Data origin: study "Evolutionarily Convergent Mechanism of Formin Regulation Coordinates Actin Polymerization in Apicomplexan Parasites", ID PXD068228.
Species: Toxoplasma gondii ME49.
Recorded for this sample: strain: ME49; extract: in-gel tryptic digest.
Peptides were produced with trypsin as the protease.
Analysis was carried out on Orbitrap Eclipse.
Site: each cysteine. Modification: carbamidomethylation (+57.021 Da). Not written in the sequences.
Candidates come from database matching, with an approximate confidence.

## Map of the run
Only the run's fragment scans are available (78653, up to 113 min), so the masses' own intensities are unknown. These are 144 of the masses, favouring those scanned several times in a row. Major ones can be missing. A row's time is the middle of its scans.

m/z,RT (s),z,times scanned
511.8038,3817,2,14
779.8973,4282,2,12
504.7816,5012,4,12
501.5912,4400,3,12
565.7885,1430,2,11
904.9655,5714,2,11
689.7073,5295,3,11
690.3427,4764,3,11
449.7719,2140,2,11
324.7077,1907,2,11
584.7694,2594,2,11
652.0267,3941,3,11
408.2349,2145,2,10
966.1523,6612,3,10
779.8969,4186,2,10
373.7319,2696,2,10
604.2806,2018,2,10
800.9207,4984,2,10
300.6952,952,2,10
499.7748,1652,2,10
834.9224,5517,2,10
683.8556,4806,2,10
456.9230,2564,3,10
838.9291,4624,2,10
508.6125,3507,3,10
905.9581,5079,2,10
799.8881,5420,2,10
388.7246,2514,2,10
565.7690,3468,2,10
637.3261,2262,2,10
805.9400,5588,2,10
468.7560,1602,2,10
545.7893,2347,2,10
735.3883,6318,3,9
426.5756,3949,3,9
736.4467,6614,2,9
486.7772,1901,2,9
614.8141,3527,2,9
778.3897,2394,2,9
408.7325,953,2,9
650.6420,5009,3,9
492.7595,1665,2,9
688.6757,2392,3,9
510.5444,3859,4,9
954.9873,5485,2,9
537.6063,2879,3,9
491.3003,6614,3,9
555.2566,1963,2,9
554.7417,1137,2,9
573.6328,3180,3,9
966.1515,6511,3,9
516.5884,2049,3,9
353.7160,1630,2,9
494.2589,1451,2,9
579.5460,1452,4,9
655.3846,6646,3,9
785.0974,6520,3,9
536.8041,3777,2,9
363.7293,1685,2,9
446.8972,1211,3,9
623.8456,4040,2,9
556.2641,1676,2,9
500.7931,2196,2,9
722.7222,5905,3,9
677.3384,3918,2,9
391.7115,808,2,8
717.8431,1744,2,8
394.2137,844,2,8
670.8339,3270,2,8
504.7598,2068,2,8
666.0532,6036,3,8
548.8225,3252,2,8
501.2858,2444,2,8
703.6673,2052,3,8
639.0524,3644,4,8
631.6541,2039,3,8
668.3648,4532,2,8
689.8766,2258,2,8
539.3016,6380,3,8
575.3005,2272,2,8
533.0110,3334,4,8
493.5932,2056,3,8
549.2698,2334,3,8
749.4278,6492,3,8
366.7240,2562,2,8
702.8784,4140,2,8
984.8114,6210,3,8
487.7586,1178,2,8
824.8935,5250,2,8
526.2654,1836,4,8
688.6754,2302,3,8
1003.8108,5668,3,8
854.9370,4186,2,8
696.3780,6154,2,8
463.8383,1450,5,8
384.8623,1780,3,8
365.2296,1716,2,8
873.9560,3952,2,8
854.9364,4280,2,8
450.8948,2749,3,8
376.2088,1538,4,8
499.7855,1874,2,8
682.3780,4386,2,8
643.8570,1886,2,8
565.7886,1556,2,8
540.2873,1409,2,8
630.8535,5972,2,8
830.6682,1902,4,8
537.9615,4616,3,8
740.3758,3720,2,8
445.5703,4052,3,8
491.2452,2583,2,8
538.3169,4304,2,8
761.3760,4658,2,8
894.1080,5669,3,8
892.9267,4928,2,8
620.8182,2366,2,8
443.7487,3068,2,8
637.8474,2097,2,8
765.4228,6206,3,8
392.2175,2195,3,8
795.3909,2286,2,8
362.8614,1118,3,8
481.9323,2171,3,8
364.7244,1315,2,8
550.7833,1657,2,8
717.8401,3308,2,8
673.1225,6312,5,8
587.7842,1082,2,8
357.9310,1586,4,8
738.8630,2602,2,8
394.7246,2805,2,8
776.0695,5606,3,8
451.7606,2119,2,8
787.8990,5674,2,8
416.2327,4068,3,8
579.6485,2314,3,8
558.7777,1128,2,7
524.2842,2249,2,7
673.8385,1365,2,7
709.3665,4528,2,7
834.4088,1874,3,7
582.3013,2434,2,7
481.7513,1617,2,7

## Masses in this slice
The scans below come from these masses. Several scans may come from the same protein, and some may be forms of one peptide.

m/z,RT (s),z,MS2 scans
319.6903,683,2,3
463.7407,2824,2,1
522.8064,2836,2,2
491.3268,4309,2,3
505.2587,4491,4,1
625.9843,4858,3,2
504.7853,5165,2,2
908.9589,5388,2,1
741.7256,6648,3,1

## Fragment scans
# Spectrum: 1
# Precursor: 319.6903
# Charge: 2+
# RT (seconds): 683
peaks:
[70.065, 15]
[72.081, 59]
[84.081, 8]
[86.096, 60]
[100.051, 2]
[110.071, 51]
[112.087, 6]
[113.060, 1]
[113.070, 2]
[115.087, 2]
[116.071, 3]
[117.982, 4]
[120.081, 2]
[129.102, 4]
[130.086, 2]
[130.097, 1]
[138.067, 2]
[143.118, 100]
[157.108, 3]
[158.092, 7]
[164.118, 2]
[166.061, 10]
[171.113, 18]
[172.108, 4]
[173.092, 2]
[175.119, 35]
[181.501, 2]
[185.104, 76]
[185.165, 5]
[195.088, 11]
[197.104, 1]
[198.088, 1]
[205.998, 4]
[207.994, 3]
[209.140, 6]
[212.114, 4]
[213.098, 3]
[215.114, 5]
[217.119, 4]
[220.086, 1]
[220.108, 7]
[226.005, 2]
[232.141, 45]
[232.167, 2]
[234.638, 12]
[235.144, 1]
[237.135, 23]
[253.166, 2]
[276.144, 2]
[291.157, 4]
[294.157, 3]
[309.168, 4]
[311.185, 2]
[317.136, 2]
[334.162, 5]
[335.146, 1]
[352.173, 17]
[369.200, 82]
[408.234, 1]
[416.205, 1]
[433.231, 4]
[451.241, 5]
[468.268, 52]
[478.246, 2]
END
Possible sequences: unknown

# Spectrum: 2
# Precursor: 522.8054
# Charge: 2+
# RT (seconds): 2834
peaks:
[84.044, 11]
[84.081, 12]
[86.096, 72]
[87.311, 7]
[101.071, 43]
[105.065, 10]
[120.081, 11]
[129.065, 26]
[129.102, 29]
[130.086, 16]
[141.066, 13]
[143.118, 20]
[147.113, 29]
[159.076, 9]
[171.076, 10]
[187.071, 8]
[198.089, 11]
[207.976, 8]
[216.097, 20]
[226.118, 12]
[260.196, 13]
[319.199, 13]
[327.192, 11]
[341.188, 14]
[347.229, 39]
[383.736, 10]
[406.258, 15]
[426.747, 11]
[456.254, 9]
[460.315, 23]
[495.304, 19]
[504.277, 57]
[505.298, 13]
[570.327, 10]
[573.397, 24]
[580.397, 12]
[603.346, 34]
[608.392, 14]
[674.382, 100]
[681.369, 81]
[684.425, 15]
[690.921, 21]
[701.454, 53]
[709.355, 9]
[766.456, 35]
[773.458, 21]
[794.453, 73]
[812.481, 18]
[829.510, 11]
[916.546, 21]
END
Possible sequences:
1. GASQQLLSLK, 99%
Source protein: Phospholipase, patatin family protein (TGME49_254420, S8GT11)
Assignments: {"Imm-Q-17": 84.044, "Imm-K-17": 84.081, "Imm-L/I": 86.096, "a2": 101.071, "b2": 129.065, "y1-18": 129.102, "y1-17": 130.086, "int AS-18": 141.066, "y1": 147.113, "int AS": 159.076, "b3-18": 198.089, "b3": 216.097, "y2": 260.196, "y3": 347.229, "y7-18^2": 406.258, "y4": 460.315, "y5": 573.397, "y6-17": 684.425, "y6": 701.454, "y7-17": 812.481, "y7": 829.510, "y8": 916.546}
Likely co-fragmented peptide: ADLRPQIVAVGQTAK, charge 3, m/z 522.97; its peaks: b2 187.071, y3 319.199, b4 456.254, y5 504.277, y6 603.346, y7 674.382, b6 681.369, b7 794.453

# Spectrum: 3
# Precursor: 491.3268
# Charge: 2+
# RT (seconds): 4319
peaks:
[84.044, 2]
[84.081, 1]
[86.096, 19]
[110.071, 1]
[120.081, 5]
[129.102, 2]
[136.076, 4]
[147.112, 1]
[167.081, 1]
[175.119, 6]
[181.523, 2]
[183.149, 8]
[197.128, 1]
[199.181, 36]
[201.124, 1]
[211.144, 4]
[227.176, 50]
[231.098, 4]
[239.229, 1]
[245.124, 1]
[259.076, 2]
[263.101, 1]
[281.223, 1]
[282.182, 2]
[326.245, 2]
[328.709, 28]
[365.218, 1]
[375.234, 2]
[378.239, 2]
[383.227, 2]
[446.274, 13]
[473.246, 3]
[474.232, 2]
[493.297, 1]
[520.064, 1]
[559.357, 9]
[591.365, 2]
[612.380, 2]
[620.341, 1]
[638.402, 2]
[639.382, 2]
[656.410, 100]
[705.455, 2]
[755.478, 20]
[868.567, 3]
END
Possible sequences:
1. LLVPLATVR, 99%
Source protein: Phospholipase, patatin family protein (TGME49_254420, S8GT11)
Assignments: {"Imm-L/I": 86.096, "y1": 175.119, "int PL-28": 183.149, "int VP": 197.128, "a2": 199.181, "int TV": 201.124, "int PL": 211.144, "b2": 227.176, "int PLA": 282.182, "b3": 326.245, "y6^2": 328.709, "y3": 375.234, "y7^2": 378.239, "int PLAT": 383.227, "y4": 446.274, "y5": 559.357, "y6-18": 638.402, "y6-17": 639.382, "y6": 656.410, "y7": 755.478, "y8": 868.567}

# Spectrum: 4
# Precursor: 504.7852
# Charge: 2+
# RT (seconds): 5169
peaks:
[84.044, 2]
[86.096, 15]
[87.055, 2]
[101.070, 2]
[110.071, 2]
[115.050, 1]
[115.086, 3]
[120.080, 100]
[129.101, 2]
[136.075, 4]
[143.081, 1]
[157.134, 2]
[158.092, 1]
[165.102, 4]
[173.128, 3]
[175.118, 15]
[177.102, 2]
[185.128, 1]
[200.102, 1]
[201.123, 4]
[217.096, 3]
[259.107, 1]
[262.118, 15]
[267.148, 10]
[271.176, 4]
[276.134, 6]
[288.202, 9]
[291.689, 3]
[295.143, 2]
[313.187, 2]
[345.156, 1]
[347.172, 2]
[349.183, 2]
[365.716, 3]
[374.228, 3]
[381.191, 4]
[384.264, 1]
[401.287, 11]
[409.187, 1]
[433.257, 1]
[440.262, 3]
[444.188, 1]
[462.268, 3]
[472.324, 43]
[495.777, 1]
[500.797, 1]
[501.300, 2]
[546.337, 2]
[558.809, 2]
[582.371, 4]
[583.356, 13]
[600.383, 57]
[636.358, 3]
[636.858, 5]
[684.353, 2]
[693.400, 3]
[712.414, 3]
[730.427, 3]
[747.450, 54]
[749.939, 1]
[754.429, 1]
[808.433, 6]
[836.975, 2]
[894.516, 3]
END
Possible sequences:
1. GGFFQALLR, 99%
Source protein: Phospholipase, patatin family protein (TGME49_254420, S8GT11)
Assignments: {"Imm-Q-17": 84.044, "Imm-L/I": 86.096, "a2": 87.055, "Imm-Q": 101.070, "b2": 115.050, "Imm-F": 120.080, "int AL-28": 157.134, "y1-17": 158.092, "y1": 175.118, "int AL": 185.128, "int QA": 200.102, "b3": 262.118, "int FF-28": 267.148, "y2-17": 271.176, "int FQ": 276.134, "y2": 288.202, "int FF": 295.143, "int QAL": 313.187, "int FQA": 347.172, "y6-17^2": 365.716, "y6^2": 374.228, "a4": 381.191, "y3-17": 384.264, "y3": 401.287, "b4": 409.187, "y4": 472.324, "precursor-18^2": 495.777, "y5-17": 583.356, "y5": 600.383, "y6-17": 730.427, "y6": 747.450, "y7": 894.516}

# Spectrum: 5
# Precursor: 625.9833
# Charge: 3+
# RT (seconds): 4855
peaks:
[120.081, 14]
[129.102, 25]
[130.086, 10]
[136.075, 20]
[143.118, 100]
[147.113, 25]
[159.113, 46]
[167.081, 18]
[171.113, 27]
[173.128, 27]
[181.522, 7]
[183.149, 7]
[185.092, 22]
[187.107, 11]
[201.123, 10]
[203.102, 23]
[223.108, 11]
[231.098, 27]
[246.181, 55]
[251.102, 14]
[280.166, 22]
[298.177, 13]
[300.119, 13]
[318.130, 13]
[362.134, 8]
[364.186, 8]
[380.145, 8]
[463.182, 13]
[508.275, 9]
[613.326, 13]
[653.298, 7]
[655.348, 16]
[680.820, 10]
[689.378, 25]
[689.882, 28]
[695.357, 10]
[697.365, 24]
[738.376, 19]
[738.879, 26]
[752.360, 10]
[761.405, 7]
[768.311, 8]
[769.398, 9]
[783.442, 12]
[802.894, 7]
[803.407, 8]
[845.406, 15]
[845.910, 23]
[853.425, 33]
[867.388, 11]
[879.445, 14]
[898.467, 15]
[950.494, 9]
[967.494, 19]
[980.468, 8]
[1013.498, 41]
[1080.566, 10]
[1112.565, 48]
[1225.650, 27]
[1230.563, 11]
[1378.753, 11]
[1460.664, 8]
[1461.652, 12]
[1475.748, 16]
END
Possible sequences:
1. AVTESYLVDDKFFDVK, 99%
Source protein: Phospholipase, patatin family protein (TGME49_254420, S8GT11)
Assignments: {"Imm-F": 120.081, "y1-18": 129.102, "y1-17": 130.086, "Imm-Y": 136.075, "a2": 143.118, "y1": 147.113, "b2": 171.113, "int VT-28": 173.128, "int VT": 201.123, "int TE-28": 203.102, "int SY-28": 223.108, "int TE": 231.098, "y2": 246.181, "int SY": 251.102, "int TES-18": 300.119, "int TES": 318.130, "int ESY-18": 362.134, "int SYL": 364.186, "int ESY": 380.145, "y4": 508.275, "y10^2": 613.326, "y5": 655.348, "y12^2": 738.376, "y12^2 M+1": 738.879, "y6": 783.442, "y13^2": 802.894, "y14^2": 853.425, "y7": 898.467, "y8": 1013.498, "y9": 1112.565, "y10": 1225.650, "y12": 1475.748}

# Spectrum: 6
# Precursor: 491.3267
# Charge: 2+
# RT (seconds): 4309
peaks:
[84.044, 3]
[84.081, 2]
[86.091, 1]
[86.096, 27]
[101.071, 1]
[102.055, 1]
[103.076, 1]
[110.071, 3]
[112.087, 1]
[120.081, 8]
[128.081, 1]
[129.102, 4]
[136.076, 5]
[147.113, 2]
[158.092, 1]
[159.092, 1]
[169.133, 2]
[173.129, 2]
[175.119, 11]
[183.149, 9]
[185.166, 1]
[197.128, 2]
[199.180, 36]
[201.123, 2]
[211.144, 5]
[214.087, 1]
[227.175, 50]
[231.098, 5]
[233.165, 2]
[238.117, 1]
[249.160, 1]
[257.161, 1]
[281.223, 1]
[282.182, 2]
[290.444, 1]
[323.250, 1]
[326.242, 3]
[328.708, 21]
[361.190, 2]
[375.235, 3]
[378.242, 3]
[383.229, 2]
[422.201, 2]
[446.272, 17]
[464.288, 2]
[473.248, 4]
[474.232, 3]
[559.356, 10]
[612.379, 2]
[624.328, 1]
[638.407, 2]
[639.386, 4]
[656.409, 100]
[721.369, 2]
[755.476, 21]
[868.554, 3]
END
The same precursor as scan 3 and at about the same time. Recurring here: that scan's y3, y4, y5, y6, y6^2, y7, y7^2 and y8.
Possible sequences:
1. LLVPLATVR, 99%
Source protein: Phospholipase, patatin family protein (TGME49_254420, S8GT11)
Assignments: {"Imm-L/I": 86.096, "Imm-R-17": 112.087, "y1-17": 158.092, "int VP-28": 169.133, "int TV-28": 173.129, "y1": 175.119, "int PL-28": 183.149, "int VP": 197.128, "a2": 199.180, "int TV": 201.123, "int PL": 211.144, "b2": 227.175, "y2-17": 257.161, "int PLA": 282.182, "b3": 326.242, "y6^2": 328.708, "y3": 375.235, "y7^2": 378.242, "int PLAT": 383.229, "y4": 446.272, "y5": 559.356, "y6-17": 639.386, "y6": 656.409, "y7": 755.476, "y8": 868.554}

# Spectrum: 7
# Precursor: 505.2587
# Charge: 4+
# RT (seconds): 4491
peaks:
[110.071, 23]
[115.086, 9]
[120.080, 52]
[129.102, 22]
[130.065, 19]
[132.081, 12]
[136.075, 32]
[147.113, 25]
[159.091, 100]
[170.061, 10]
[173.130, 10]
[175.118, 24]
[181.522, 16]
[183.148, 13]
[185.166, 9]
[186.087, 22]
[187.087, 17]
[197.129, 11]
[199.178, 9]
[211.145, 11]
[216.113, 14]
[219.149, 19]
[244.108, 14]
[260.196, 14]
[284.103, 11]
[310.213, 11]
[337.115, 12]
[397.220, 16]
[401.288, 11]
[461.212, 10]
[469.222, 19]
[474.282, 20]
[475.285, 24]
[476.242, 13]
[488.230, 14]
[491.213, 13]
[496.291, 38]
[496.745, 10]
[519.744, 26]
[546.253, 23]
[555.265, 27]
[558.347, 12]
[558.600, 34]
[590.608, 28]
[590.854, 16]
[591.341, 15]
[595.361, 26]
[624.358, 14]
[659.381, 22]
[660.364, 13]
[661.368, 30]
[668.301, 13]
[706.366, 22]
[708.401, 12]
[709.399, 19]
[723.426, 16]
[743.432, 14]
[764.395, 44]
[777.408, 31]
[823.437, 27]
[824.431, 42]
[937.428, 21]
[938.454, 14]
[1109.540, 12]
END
Possible sequences:
1. VPLWVAGWATCADGHHIK, 99%
Source protein: Phospholipase, patatin family protein (TGME49_254420, S8GT11)
Assignments: {"Imm-H": 110.071, "y1-18": 129.102, "y1": 147.113, "Imm-W": 159.091, "b2": 197.129, "y2": 260.196, "b3": 310.213, "y8^2": 469.222, "b4": 496.291, "y9^2": 519.744, "y10-18^2": 546.253, "y10^2": 555.265, "y5": 591.341, "b5": 595.361, "y12-17^2": 668.301, "y6": 706.366, "b7": 723.426, "y7": 777.408, "y8": 937.428}

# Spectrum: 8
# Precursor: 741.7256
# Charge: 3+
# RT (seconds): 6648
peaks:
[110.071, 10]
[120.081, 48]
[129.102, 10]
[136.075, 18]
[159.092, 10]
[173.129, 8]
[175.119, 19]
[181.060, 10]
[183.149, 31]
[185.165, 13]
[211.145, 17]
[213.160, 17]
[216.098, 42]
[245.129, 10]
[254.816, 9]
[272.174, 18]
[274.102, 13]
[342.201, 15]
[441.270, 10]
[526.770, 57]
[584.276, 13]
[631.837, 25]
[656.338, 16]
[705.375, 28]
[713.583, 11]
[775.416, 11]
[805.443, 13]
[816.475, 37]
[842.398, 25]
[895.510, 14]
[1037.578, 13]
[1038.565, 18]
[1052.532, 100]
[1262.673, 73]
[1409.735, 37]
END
Possible sequences:
1. SQSADLLVFPLPLADALHCR, 90%
Source protein: Phospholipase, patatin family protein (TGME49_254420, S8GT11)
Assignments: {"Imm-H": 110.071, "Imm-F": 120.081, "y1": 175.119, "int PL-28": 183.149, "int LV-28": 185.165, "int PL": 211.145, "int LV": 213.160, "b2": 216.098, "int FP": 245.129, "int SAD": 274.102, "int DLL": 342.201, "int DLLV": 441.270, "y9^2": 526.770, "b6-18": 584.276, "y11^2": 631.837, "y5": 656.338, "y12^2": 705.375, "y7": 842.398, "y9": 1052.532, "y11": 1262.673, "y12": 1409.735}

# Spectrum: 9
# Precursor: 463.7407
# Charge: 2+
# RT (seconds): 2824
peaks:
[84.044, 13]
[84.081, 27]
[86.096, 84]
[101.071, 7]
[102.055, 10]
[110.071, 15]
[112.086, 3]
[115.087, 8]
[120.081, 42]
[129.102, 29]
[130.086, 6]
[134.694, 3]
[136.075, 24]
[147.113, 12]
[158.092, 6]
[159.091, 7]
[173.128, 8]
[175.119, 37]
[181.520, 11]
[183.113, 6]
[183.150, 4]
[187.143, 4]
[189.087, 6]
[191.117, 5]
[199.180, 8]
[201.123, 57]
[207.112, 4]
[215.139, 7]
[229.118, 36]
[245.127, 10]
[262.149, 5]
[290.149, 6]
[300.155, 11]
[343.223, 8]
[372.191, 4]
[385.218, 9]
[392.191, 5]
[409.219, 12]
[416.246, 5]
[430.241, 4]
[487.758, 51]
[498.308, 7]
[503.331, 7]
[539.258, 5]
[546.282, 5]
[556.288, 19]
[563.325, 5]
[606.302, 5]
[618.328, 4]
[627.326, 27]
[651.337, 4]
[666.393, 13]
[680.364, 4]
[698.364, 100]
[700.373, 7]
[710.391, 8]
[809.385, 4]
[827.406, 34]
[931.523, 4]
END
Possible sequences:
1. VEAAFFSR, 99%
Source protein: Phospholipase, patatin family protein (TGME49_254420, S8GT11)
Assignments: {"Imm-E-18": 84.044, "Imm-E": 102.055, "Imm-R-17": 112.086, "Imm-F": 120.081, "y1-17": 158.092, "y1": 175.119, "a2": 201.123, "b2": 229.118, "y2-17": 245.127, "y2": 262.149, "int AAF": 290.149, "b3": 300.155, "y3-17": 392.191, "y3": 409.219, "y4-17": 539.258, "y4": 556.288, "y5": 627.326, "y6": 698.364, "y7": 827.406}

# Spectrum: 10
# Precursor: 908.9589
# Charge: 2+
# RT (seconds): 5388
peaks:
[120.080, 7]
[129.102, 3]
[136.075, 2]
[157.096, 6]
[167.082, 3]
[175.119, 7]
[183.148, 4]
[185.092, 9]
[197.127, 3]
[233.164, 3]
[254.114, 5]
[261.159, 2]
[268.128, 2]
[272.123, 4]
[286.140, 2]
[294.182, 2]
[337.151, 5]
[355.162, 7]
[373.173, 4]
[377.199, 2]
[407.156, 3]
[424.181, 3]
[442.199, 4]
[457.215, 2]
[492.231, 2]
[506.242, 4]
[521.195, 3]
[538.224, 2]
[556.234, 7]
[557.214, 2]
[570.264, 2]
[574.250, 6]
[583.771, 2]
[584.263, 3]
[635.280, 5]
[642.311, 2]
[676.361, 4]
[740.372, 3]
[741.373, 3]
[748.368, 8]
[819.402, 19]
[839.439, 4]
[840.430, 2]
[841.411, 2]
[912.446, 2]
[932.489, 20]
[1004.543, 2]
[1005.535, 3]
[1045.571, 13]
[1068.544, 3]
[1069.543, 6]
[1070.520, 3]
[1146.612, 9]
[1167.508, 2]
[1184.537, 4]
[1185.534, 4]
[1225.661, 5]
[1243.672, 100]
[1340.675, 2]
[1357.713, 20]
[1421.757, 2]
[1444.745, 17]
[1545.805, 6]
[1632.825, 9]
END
Possible sequences:
1. SPSTSNPTLLALEEMAR, 99%
Source protein: Phospholipase, patatin family protein (TGME49_254420, S8GT11)
Assignments: {"a2": 157.096, "b2-18": 167.082, "y1": 175.119, "b2": 185.092, "b3-18": 254.114, "int PST-18": 268.128, "b3": 272.123, "int PST": 286.140, "b4-18": 355.162, "b4": 373.173, "y3": 377.199, "b5-18": 442.199, "y4": 506.242, "b6-18": 556.234, "b6-17": 557.214, "b6": 574.250, "int PSTSNP": 584.263, "y5": 635.280, "y6": 748.368, "y7": 819.402, "y8": 932.489, "y9": 1045.571, "b11": 1069.543, "y10": 1146.612, "y11-18": 1225.661, "y11": 1243.672, "y12-17": 1340.675, "y12": 1357.713, "y13": 1444.745, "y14": 1545.805, "y15": 1632.825}

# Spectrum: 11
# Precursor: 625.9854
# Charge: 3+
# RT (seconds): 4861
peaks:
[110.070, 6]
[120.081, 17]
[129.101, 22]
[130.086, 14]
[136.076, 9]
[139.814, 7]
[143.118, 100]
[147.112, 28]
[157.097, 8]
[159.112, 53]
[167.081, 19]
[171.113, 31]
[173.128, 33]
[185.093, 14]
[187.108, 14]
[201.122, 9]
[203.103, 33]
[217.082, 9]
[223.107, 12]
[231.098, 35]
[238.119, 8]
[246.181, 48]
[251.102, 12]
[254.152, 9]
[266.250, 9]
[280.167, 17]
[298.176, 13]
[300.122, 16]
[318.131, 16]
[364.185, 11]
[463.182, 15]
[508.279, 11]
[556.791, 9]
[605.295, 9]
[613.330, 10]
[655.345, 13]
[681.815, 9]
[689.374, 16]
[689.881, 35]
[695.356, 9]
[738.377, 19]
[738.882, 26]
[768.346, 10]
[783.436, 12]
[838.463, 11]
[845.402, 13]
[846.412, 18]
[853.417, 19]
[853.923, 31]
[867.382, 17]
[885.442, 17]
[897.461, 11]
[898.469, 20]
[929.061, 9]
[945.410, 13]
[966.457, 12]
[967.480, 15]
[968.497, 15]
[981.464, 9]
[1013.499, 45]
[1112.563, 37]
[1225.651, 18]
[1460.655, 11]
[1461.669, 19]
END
Same precursor as scan 5 and at about the same time. The peaks in common include that scan's y6, y7, y8, y9, y10, y10^2, y12^2 and y14^2.
Possible sequences:
1. AVTESYLVDDKFFDVK, 99%
Source protein: Phospholipase, patatin family protein (TGME49_254420, S8GT11)
Assignments: {"Imm-F": 120.081, "y1-18": 129.101, "y1-17": 130.086, "Imm-Y": 136.076, "a2": 143.118, "y1": 147.112, "b2": 171.113, "y2": 246.181, "b3-18": 254.152, "int TES-18": 300.122, "int TES": 318.131, "int SYL": 364.185, "y4": 508.279, "y9^2": 556.791, "y10^2": 613.330, "y5": 655.345, "y12^2": 738.377, "y12^2 M+1": 738.882, "y6": 783.436, "y14^2": 853.417, "y14^2 M+1": 853.923, "y7": 898.469, "y8": 1013.499, "y9": 1112.563, "y10": 1225.651}

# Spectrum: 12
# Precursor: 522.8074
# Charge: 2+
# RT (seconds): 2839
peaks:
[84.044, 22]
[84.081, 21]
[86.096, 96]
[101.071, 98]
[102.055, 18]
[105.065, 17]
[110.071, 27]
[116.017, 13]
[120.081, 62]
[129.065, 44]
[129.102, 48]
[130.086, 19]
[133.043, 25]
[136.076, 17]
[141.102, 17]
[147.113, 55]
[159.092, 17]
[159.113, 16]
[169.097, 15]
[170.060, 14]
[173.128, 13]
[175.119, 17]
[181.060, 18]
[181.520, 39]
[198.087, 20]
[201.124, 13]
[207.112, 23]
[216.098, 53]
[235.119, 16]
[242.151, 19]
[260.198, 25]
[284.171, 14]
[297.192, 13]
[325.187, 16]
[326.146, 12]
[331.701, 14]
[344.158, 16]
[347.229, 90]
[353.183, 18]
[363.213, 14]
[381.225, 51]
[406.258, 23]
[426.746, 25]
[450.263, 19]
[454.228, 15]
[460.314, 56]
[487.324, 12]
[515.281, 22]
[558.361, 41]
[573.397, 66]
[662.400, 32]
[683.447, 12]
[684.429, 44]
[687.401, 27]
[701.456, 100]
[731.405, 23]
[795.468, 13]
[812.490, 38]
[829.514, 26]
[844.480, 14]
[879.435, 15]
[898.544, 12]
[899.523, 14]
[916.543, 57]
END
Same precursor as scan 2 and at about the same time. Recurring here: scan 2's y1, y2, y3, y4, y5, y6, y7 and y8.
Possible sequences:
1. GASQQLLSLK, 99%
Source protein: Phospholipase, patatin family protein (TGME49_254420, S8GT11)
Assignments: {"Imm-Q-17": 84.044, "Imm-K-17": 84.081, "Imm-L/I": 86.096, "a2": 101.071, "b2": 129.065, "y1-18": 129.102, "y1-17": 130.086, "y1": 147.113, "int LS-28": 173.128, "b3-18": 198.087, "int LS": 201.124, "b3": 216.098, "int QL": 242.151, "y2": 260.198, "b4-18": 326.146, "b4": 344.158, "y3": 347.229, "y7-18^2": 406.258, "y8-17^2": 450.263, "y4": 460.314, "y5": 573.397, "y6-18": 683.447, "y6-17": 684.429, "y6": 701.456, "y7-17": 812.490, "y7": 829.514, "y8-18": 898.544, "y8-17": 899.523, "y8": 916.543}

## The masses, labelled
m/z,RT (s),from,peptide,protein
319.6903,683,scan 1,unknown,-
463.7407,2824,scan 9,VEAAFFSR,"Phospholipase, patatin family protein (S8GT11)"
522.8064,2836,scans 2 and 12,GASQQLLSLK,"Phospholipase, patatin family protein (S8GT11)"
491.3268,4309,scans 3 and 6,LLVPLATVR,"Phospholipase, patatin family protein (S8GT11)"
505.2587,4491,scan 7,VPLWVAGWATCADGHHIK,"Phospholipase, patatin family protein (S8GT11)"
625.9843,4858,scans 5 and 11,AVTESYLVDDKFFDVK,"Phospholipase, patatin family protein (S8GT11)"
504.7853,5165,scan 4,GGFFQALLR,"Phospholipase, patatin family protein (S8GT11)"
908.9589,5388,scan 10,SPSTSNPTLLALEEMAR,"Phospholipase, patatin family protein (S8GT11)"
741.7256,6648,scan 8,SQSADLLVFPLPLADALHCR,"Phospholipase, patatin family protein (S8GT11)"

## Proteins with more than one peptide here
- Scans 2, 3, 4, 5, 6, 7, 8, 9, 10, 11 and 12: 8 peptides of Phospholipase, patatin family protein (TGME49_254420, S8GT11). These scans cover residues 88-95, 124-143, 720-729, 734-742, 881-889, 957-974, 998-1014 and 1115-1130 of its 1173 residues.